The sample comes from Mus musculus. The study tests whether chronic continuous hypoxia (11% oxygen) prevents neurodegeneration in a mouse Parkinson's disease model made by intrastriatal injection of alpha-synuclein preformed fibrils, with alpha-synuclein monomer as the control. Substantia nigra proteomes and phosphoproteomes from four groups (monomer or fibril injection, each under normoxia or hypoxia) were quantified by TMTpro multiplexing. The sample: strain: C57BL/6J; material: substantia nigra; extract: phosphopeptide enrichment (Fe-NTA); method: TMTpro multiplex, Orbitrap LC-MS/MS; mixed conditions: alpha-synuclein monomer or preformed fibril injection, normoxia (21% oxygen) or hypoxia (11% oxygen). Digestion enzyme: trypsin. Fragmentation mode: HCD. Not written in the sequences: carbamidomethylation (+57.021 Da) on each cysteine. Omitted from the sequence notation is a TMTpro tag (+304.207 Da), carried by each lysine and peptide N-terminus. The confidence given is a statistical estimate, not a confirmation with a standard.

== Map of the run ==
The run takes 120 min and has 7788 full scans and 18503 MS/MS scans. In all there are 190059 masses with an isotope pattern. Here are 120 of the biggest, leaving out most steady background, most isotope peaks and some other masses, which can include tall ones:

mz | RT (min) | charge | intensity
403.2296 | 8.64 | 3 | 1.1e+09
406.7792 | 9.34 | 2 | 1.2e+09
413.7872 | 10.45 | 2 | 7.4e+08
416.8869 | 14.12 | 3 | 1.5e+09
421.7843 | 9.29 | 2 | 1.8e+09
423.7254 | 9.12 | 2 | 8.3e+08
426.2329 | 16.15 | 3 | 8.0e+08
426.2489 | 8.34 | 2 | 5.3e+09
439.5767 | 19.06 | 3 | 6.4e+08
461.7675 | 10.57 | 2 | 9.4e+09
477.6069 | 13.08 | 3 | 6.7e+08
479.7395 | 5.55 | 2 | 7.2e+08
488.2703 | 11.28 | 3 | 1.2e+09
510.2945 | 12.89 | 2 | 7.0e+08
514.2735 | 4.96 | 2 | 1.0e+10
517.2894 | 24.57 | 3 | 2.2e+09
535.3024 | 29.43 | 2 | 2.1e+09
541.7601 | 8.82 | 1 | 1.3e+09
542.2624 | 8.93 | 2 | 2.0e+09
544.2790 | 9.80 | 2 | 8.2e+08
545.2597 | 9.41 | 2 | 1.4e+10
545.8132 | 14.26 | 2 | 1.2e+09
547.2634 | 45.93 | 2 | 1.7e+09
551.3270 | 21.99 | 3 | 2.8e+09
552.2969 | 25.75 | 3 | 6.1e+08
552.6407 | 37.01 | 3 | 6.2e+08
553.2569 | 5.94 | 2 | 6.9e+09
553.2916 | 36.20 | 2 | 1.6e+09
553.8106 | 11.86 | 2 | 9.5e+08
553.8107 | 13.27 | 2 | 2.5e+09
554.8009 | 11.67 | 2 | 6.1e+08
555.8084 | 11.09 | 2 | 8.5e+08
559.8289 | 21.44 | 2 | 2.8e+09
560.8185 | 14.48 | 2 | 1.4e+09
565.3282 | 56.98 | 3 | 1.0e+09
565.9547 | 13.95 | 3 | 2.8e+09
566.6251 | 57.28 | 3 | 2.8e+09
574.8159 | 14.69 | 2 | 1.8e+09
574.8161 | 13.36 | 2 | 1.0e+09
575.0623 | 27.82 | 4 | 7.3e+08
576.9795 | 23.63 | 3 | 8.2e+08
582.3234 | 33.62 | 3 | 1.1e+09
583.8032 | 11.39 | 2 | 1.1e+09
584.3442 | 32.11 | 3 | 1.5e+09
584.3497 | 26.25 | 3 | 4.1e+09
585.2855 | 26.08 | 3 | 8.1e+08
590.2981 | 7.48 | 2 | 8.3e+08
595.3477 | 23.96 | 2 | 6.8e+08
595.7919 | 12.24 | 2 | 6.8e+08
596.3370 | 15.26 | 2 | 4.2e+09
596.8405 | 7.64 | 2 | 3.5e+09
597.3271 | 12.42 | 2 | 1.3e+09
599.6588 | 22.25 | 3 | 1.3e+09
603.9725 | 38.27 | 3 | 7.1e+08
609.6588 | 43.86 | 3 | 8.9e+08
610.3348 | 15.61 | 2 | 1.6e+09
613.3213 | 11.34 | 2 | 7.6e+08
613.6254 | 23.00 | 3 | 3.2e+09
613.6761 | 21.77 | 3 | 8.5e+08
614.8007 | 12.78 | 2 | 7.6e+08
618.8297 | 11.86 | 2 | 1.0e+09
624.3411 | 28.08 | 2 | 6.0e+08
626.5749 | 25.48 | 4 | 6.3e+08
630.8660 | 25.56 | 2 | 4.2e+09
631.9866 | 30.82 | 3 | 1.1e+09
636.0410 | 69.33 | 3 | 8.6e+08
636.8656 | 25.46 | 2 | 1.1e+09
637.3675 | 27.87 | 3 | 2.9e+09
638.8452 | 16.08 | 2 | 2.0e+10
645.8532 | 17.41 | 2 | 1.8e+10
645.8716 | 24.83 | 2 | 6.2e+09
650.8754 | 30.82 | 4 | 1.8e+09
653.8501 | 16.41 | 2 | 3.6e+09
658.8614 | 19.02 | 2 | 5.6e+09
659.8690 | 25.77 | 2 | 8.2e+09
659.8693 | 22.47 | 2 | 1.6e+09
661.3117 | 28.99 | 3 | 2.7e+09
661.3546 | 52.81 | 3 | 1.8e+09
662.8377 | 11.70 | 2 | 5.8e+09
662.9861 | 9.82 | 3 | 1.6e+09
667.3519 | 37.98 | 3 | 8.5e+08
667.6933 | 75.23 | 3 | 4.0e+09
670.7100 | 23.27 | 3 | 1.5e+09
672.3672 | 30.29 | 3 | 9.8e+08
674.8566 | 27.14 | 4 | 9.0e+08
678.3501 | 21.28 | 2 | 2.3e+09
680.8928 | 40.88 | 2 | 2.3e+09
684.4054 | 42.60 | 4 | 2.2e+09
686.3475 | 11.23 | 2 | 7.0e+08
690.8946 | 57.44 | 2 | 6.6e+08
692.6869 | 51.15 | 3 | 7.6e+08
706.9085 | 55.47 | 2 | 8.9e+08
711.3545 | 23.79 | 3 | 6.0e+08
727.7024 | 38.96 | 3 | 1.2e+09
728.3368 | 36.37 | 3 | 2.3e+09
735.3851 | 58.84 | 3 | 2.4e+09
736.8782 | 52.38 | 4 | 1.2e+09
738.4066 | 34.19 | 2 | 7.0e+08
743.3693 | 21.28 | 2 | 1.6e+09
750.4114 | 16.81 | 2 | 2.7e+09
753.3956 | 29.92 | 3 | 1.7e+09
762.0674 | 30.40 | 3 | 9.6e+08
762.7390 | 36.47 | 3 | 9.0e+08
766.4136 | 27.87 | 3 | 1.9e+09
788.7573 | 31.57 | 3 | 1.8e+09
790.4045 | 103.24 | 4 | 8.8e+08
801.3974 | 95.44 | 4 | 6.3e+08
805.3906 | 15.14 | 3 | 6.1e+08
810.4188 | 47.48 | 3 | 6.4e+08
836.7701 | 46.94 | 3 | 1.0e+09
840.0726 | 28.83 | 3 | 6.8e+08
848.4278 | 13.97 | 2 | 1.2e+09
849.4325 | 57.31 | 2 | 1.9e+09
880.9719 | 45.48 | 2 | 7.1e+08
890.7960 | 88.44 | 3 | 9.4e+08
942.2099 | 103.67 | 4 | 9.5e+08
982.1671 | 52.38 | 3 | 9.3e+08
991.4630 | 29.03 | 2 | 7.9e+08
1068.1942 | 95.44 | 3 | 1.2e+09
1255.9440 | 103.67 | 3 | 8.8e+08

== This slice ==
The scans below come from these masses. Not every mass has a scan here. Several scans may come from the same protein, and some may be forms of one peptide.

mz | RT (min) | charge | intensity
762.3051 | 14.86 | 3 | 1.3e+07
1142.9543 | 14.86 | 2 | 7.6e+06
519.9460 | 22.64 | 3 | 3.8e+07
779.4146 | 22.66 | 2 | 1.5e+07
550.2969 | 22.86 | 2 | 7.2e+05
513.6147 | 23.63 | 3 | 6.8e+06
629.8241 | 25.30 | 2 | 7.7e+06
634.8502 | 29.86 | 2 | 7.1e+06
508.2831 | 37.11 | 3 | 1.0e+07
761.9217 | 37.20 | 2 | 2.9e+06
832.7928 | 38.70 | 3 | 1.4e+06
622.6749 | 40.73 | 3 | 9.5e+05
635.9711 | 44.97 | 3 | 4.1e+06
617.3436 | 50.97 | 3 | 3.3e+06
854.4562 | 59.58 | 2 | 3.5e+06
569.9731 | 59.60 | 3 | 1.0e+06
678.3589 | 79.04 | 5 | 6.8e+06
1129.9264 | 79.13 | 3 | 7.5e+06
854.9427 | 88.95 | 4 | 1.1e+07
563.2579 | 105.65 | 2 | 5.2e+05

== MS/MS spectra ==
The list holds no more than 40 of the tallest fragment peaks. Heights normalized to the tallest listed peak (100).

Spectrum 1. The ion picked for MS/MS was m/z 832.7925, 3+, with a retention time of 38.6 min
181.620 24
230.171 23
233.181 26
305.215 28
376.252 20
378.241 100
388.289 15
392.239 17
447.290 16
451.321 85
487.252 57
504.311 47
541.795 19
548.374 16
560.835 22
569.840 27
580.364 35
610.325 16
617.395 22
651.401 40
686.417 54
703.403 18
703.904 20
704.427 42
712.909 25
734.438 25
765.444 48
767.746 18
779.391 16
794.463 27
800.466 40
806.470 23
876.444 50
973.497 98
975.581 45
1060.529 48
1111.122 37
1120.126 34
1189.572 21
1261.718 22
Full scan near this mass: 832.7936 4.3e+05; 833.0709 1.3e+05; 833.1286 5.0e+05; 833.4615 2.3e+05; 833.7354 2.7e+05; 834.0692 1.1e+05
Candidates:
1) KSS[Phospho]TGSPTSPINAEK: 50%
2) KSSTGS[Phospho]PTSPINAEK: 25%
3) KS[Phospho]STGSPTSPINAEK: 15%
Positional isomers that this scan does not fully resolve.
Protein: Myosin light chain kinase, smooth muscle (Mylk, Q6PDN3)
Peak labels, assuming the first: whole tag at 305.215; b3-H3PO4²⁺ at 447.290; y1 at 451.321; b6-H3PO4²⁺ at 569.840; y2 at 580.364; internal-PTSPIN at 610.325; y3 at 651.401; y4 at 765.444; y6 at 975.581

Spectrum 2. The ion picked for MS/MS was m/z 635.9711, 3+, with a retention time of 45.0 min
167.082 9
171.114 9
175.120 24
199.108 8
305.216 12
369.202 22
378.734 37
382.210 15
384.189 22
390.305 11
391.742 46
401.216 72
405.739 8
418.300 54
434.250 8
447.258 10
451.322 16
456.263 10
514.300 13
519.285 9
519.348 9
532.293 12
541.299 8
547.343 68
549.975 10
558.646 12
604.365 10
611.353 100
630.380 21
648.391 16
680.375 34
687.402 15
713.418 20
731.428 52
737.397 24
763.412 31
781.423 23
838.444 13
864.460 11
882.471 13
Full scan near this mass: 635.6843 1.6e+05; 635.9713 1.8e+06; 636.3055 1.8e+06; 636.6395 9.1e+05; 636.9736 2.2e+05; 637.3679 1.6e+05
Candidates:
1) LETT[Phospho]PTTS[Phospho]PLPER: 95%
Protein: Leucine-rich repeat-containing protein 7 (Lrrc7, Q80TE7)
Peak labels: internal-PT-CO at 171.114; y1 at 175.120; internal-PT at 199.108; whole tag at 305.216; y3-NH3 at 384.189; a1 at 390.305; y3 at 401.216; b1 at 418.300; y4 at 514.300; a2 at 519.348; b2 at 547.343; y5 at 611.353; b3-H2O at 630.380; b3 at 648.391; y6-H3PO4 at 680.375; b4-H3PO4 at 731.428; y7-H3PO4 at 781.423; y8-H3PO4 at 882.471

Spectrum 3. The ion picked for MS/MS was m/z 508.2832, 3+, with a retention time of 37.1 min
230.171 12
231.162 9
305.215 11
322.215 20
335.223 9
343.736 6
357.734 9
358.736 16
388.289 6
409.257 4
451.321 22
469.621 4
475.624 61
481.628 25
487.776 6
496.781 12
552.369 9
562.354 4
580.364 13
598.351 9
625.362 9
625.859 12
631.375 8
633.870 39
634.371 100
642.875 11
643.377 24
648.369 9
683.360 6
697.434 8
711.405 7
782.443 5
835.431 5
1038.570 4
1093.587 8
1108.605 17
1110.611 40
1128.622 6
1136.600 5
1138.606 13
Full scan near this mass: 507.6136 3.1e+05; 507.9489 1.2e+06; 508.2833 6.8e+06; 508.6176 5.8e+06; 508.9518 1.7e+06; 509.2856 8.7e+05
Candidates:
1) RLS[Phospho]AMEK: 99%
Protein: Myelin protein P0 (Mpz, P27573)
Peak labels: b1²⁺ at 231.162; whole tag at 305.215; b3-H3PO4²⁺ at 322.215; b4-H3PO4²⁺ at 357.734; y1 at 451.321; parent-H3PO4³⁺ at 475.624; b6-H3PO4²⁺ at 487.776; y2-H2O at 562.354; y2 at 580.364; y3 at 711.405; y4 at 782.443

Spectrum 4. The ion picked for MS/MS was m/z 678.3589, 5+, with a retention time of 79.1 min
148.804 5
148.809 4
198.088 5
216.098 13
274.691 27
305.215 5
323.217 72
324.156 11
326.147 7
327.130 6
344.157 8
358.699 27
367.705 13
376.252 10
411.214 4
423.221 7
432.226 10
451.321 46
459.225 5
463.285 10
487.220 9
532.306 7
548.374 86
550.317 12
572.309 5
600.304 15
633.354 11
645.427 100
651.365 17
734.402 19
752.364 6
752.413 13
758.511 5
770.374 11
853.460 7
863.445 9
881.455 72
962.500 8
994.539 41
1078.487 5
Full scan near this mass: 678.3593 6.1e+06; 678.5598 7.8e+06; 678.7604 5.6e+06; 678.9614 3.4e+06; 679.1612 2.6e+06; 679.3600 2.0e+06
Candidates:
1) ASSTTELPPEYLTS[Phospho]PLSQQSQLPPK: 50%
2) ASSTTELPPEYLTSPLSQQS[Phospho]QLPPK: 20%
3) ASSTTELPPEYLTSPLS[Phospho]QQSQLPPK: 10%
4) ASSTTELPPEYLT[Phospho]SPLSQQSQLPPK: 5%
Positional isomers that this scan does not fully resolve.
Protein: Hepatocyte growth factor-regulated tyrosine kinase substrate (Hgs, Q99LI8)
Peak labels, assuming the first: internal-SQ-H2O at 198.088; internal-SQ at 216.098; y2²⁺ at 274.691; whole tag at 305.215; y3²⁺ at 323.217; internal-PPE at 324.156; internal-SQQ-H2O at 326.147; internal-SQQ at 344.157; b1 at 376.252; y1 at 451.321; b2 at 463.285; internal-PPEY at 487.220; b3-H2O at 532.306; y2 at 548.374; b3 at 550.317; internal-PPEYL at 600.304; b4-H2O at 633.354; y3 at 645.427; b4 at 651.365; b5-H2O at 734.402; b5 at 752.413; y4 at 758.511; a6 at 853.460; b6-H2O at 863.445; b6 at 881.455; b7 at 994.539

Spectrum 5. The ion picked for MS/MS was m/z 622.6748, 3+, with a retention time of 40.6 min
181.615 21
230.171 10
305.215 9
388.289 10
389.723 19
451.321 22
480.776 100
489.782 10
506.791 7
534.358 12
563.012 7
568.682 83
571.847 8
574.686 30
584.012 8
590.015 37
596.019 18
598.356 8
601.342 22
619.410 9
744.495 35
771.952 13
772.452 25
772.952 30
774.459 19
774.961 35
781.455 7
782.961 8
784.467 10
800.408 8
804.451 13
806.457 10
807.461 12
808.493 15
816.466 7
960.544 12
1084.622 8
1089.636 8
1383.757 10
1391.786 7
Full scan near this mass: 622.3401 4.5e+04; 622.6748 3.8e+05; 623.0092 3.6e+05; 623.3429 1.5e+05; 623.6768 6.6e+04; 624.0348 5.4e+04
Candidates:
1) STERLS[Phospho]PLM[Oxidation]K: 90%
Protein: Leucine-rich repeat-containing protein 7 (Lrrc7, Q80TE7)
Peak labels: whole tag at 305.215; b4²⁺ at 389.723; y1 at 451.321; b6-H3PO4²⁺ at 480.776; y2-CH4SO at 534.358; parent-H3PO4³⁺ at 590.015; y2 at 598.356; parent-CH4SO³⁺ at 601.342; y4-CH4SO at 744.495; y4 at 808.493; b6-H3PO4 at 960.544

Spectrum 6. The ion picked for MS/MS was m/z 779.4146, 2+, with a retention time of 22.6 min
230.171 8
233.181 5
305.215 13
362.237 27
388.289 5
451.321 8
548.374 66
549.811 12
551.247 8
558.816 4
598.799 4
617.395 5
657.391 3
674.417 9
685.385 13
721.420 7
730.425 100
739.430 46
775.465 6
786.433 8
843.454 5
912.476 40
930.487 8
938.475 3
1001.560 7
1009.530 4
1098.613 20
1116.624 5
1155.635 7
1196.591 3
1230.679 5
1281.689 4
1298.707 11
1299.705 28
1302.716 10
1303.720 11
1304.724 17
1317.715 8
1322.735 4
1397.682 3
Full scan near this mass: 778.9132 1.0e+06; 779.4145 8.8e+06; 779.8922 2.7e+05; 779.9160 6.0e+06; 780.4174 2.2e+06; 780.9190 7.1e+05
Candidates:
1) GPPETGS[Phospho]PK: 99%
Protein: Ankyrin-1 (Ank1, Q02357)
Peak labels: whole tag at 305.215; b1 at 362.237; y1 at 451.321; y2 at 548.374; y8-H3PO4²⁺ at 549.811; y8²⁺ at 598.799; y3-H3PO4 at 617.395; a4 at 657.391; y4-H3PO4 at 674.417; b4 at 685.385; parent-H3PO4²⁺ at 730.425; y5-H3PO4 at 775.465; b5 at 786.433; b6 at 843.454; b7-H3PO4 at 912.476; y7-H3PO4 at 1001.560; b8-H3PO4 at 1009.530; y8-H3PO4 at 1098.613; y8 at 1196.591

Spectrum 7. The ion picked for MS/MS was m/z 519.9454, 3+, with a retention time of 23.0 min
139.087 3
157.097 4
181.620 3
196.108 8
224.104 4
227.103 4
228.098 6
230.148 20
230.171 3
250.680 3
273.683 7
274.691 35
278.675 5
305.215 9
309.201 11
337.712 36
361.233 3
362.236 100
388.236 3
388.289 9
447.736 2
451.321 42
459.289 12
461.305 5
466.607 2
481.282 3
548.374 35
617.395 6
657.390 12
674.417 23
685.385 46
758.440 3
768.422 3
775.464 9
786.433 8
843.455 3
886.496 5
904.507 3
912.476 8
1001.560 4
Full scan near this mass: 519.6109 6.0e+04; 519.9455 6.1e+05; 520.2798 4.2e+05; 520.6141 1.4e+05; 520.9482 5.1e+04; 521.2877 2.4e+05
The same neutral mass as scan 6, in a different charge state and at about the same time. Shared peaks include scan 6's b1, b4, b5, b6, y1 and y2.
Candidates:
1) GPPETGS[Phospho]PK: 99%
Protein: Ankyrin-1 (Ank1, Q02357)
Peak labels: internal-PE at 227.103; y2²⁺ at 274.691; whole tag at 305.215; y3-H3PO4²⁺ at 309.201; y4-H3PO4²⁺ at 337.712; b1 at 362.236; y5-H3PO4²⁺ at 388.236; y1 at 451.321; b2 at 459.289; y2 at 548.374; y3-H3PO4 at 617.395; a4 at 657.390; y4-H3PO4 at 674.417; b4 at 685.385; a5 at 758.440; b5-H2O at 768.422; y5-H3PO4 at 775.464; b5 at 786.433; b6 at 843.455; y6-H3PO4 at 904.507; b7-H3PO4 at 912.476; y7-H3PO4 at 1001.560

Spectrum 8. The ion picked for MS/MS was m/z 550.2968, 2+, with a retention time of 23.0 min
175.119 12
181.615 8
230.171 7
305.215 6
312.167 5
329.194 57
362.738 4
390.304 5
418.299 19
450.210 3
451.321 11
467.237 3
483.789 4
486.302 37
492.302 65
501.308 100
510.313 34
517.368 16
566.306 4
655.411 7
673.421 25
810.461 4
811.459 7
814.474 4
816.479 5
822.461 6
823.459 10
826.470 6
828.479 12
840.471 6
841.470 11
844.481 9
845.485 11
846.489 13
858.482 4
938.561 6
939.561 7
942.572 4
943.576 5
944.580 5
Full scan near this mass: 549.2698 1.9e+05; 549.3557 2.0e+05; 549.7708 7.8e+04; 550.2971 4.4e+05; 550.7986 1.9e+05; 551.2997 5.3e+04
Candidates:
1) IVSS[Phospho]PGR: 85%
2) IVS[Phospho]SPGR: 5%
Positional isomers that this scan does not fully resolve.
Protein: XIAP-associated factor 1 (Xaf1, Q5NBU8)
Peak labels, assuming the first: y1 at 175.119; whole tag at 305.215; y3-NH3 at 312.167; y3 at 329.194; a1 at 390.304; b1 at 418.299; parent-H3PO4²⁺ at 501.308; b2 at 517.368; b4-H3PO4 at 673.421

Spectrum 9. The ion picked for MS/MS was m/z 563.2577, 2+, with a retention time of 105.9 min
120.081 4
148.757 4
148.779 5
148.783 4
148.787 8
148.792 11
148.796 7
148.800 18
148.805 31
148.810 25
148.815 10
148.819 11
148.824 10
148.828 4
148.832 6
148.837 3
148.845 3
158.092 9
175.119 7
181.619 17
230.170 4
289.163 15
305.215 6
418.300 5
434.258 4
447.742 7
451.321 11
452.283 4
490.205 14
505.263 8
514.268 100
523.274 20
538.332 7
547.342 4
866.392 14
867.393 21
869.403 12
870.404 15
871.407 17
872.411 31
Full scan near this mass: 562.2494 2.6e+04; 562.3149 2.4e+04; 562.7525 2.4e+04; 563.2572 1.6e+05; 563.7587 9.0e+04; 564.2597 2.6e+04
Candidates: not identified

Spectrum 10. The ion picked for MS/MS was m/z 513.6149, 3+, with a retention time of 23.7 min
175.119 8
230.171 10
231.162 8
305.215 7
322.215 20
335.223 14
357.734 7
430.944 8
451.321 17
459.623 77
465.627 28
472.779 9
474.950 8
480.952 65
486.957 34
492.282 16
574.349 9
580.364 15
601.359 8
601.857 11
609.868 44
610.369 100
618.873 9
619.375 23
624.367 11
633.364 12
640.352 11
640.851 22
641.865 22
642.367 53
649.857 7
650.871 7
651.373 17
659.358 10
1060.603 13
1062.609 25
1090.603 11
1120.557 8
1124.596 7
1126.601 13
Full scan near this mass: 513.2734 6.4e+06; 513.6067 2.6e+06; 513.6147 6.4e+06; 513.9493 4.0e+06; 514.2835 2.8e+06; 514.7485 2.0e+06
Against scan 3, this peptide measures about 16.00 Da heavier. Recurring here: scan 3's b1²⁺, y1 and y2.
Candidates:
1) RLS[Phospho]AM[Oxidation]EK: 99%
Protein: Myelin protein P0 (Mpz, P27573)
Peak labels: b1²⁺ at 231.162; whole tag at 305.215; b3-H3PO4²⁺ at 322.215; b4-H3PO4²⁺ at 357.734; y1 at 451.321; parent-H3PO4³⁺ at 480.952; parent-CH4SO³⁺ at 492.282; y2 at 580.364

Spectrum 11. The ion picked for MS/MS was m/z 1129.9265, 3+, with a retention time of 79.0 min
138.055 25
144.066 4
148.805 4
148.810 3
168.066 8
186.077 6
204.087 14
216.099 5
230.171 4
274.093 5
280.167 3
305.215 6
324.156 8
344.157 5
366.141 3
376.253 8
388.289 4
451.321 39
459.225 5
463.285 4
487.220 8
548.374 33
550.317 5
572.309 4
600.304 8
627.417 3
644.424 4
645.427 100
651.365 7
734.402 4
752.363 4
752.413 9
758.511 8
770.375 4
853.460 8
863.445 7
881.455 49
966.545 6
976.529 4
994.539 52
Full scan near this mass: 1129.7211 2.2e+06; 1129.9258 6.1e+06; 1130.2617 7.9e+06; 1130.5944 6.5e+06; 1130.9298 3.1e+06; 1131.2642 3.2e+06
Candidates:
1) ASSTTELPPEYLTS[Phospho]PLSQQSQLPPK: 35%
2) ASSTTELPPEYLTSPLSQQS[Phospho]QLPPK: 30%
3) ASSTTELPPEYLTSPLS[Phospho]QQSQLPPK: 15%
Positional isomers that this scan does not fully resolve.
Protein: Hepatocyte growth factor-regulated tyrosine kinase substrate (Hgs, Q99LI8), if the peptide is right
Peak labels, assuming the first: internal-SQ at 216.099; whole tag at 305.215; internal-PPE at 324.156; internal-SQQ at 344.157; b1 at 376.253; y1 at 451.321; b2 at 463.285; internal-PPEY at 487.220; y2 at 548.374; b3 at 550.317; internal-PPEYL at 600.304; y3-H2O at 627.417; y3 at 645.427; b4 at 651.365; b5-H2O at 734.402; b5 at 752.413; y4 at 758.511; a6 at 853.460; b6-H2O at 863.445; b6 at 881.455; a7 at 966.545; b7-H2O at 976.529; b7 at 994.539

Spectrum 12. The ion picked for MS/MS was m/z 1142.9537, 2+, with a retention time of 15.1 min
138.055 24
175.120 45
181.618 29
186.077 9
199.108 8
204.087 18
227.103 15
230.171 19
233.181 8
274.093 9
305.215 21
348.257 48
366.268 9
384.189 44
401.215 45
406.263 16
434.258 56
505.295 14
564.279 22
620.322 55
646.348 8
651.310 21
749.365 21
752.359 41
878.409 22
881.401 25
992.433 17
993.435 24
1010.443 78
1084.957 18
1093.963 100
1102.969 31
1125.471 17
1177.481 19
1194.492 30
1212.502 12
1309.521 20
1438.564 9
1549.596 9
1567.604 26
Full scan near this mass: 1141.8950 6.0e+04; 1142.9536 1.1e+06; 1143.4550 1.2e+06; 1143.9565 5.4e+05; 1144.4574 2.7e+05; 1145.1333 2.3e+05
Candidates:
1) EADEEDS[Phospho]DEETSYPER: 99%
Protein: Mitochondrial transcription rescue factor 1 (Mtres1, Q9CQF4)
Peak labels: y1 at 175.120; internal-PE-CO at 199.108; internal-PE at 227.103; whole tag at 305.215; y3-NH3 at 384.189; y3 at 401.215; a1 at 406.263; b1 at 434.258; b2 at 505.295; y4 at 564.279; b3 at 620.322; y5 at 651.310; b4 at 749.365; y6 at 752.359; b5 at 878.409; y7 at 881.401; y8-H2O at 992.433; b6 at 993.435; y8 at 1010.443; parent-H3PO4²⁺ at 1093.963; y9 at 1125.471; b8-H3PO4 at 1177.481; y10-H3PO4 at 1194.492; y11-H3PO4 at 1309.521; y12-H3PO4 at 1438.564; y13-H3PO4 at 1567.604

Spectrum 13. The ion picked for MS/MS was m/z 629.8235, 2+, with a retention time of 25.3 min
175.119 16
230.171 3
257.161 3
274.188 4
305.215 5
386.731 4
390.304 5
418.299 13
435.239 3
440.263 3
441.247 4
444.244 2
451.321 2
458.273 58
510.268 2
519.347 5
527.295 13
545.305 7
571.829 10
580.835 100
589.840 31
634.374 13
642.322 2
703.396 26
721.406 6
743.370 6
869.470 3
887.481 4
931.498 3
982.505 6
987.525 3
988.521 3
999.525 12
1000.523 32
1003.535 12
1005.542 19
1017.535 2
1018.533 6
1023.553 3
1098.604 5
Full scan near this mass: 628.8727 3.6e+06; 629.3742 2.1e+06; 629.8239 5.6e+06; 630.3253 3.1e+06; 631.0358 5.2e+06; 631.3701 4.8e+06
Candidates:
1) ITDS[Phospho]PSVR: 98%
Protein: Ankyrin-1 (Ank1, Q02357)
Peak labels: y1 at 175.119; y2-NH3 at 257.161; y2 at 274.188; whole tag at 305.215; a1 at 390.304; b1 at 418.299; y4-H2O at 440.263; y4-NH3 at 441.247; y4 at 458.273; b2 at 519.347; y5-H3PO4 at 527.295; parent-H3PO4²⁺ at 580.835; b3 at 634.374; y6-H3PO4 at 642.322; b4-H3PO4 at 703.396; y7-H3PO4 at 743.370; b6-H3PO4 at 887.481

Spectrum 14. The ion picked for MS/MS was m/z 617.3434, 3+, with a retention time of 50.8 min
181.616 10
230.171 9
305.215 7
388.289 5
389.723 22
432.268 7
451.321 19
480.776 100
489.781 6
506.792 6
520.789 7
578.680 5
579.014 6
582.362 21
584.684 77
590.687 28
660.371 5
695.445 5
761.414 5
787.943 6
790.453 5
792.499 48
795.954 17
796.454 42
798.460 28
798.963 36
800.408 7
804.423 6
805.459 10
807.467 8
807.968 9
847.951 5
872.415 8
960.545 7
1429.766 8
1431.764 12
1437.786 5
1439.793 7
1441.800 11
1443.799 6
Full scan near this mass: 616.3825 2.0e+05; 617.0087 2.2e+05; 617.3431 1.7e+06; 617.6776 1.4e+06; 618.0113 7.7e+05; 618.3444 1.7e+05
Compared with scan 5, the neutral mass is about 15.99 Da lighter. Shared peaks include that scan's b4²⁺ and y1. Shifted by that mass: that scan's y2 to 582.362, y4 to 792.499.
Candidates:
1) STERLS[Phospho]PLMK: 99%
Protein: Leucine-rich repeat-containing protein 7 (Lrrc7, Q80TE7)
Peak labels: whole tag at 305.215; b4²⁺ at 389.723; y1 at 451.321; b6-H3PO4²⁺ at 480.776; y2 at 582.362; parent-H3PO4³⁺ at 584.684; y3 at 695.445; b4-NH3 at 761.414; y4 at 792.499; b6-H3PO4 at 960.545

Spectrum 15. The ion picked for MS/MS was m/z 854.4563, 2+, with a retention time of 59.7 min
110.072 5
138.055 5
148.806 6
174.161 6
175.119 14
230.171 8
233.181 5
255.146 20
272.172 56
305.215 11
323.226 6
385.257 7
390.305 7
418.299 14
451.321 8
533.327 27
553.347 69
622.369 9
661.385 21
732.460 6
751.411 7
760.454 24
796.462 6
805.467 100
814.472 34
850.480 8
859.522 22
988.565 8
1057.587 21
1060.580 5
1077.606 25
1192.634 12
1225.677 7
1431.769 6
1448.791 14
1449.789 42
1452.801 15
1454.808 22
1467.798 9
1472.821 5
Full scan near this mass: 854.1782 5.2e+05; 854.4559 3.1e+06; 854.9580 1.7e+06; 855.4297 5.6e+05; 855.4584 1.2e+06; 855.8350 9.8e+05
Candidates:
1) LDQVVES[Phospho]PAIPR: 99%
Protein: Ankyrin-1 (Ank1, Q02357)
Peak labels: y1 at 175.119; y2-NH3 at 255.146; y2 at 272.172; whole tag at 305.215; y3 at 385.257; a1 at 390.305; b1 at 418.299; b2 at 533.327; y5 at 553.347; y6-H3PO4 at 622.369; b3 at 661.385; a4 at 732.460; y7-H3PO4 at 751.411; b4 at 760.454; parent-H3PO4²⁺ at 805.467; y8-H3PO4 at 850.480; b5 at 859.522; b6 at 988.565; b7-H3PO4 at 1057.587; y10-H3PO4 at 1077.606; y11-H3PO4 at 1192.634; b9-H3PO4 at 1225.677

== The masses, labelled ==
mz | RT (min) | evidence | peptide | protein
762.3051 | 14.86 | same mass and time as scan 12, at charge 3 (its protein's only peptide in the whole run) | EADEEDS[Phospho]DEETSYPER | Mtres1 (rests on one peptide)
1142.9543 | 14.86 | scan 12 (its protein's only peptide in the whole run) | EADEEDS[Phospho]DEETSYPER | Mtres1 (rests on one peptide)
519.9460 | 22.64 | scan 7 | GPPETGS[Phospho]PK | Ank1
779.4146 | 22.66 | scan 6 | GPPETGS[Phospho]PK | Ank1
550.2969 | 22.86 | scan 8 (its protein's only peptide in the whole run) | IVSS[Phospho]PGR (site uncertain) | Xaf1 (rests on one peptide)
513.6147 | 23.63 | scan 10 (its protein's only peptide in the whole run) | RLS[Phospho]AM[Oxidation]EK | Mpz (rests on one peptide)
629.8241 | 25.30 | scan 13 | ITDS[Phospho]PSVR | Ank1
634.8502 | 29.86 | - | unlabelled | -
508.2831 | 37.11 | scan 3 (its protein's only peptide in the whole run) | RLS[Phospho]AMEK | Mpz (rests on one peptide)
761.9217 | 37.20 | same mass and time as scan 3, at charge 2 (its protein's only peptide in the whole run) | RLS[Phospho]AMEK | Mpz (rests on one peptide)
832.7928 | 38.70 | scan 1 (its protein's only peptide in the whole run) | KSS[Phospho]TGSPTSPINAEK (site uncertain) | Mylk (rests on one peptide)
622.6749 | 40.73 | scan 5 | STERLS[Phospho]PLM[Oxidation]K | Lrrc7
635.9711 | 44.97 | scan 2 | LETT[Phospho]PTTS[Phospho]PLPER | Lrrc7
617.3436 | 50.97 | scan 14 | STERLS[Phospho]PLMK | Lrrc7
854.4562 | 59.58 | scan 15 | LDQVVES[Phospho]PAIPR | Ank1
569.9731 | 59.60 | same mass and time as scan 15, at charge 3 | LDQVVES[Phospho]PAIPR | Ank1
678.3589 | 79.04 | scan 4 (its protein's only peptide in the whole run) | ASSTTELPPEYLTS[Phospho]PLSQQSQLPPK (site uncertain) | Hgs (rests on one peptide)
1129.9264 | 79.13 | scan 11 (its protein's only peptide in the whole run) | ASSTTELPPEYLTS[Phospho]PLSQQSQLPPK (only a guess) | Hgs, if the peptide is right (rests on one peptide)
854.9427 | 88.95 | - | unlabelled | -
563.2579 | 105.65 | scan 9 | unlabelled | -

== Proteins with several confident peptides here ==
- Scans 2, 5 and 14: 2 peptides of Leucine-rich repeat-containing protein 7 (Lrrc7, Q80TE7). These scans cover residues 862-874 and 928-937 of its 1490 residues.
- Scans 6, 7, 13 and 15: 3 peptides of Ankyrin-1 (Ank1, Q02357). These scans cover residues 846-857, 1672-1679 and 1753-1761 of its 1862 residues.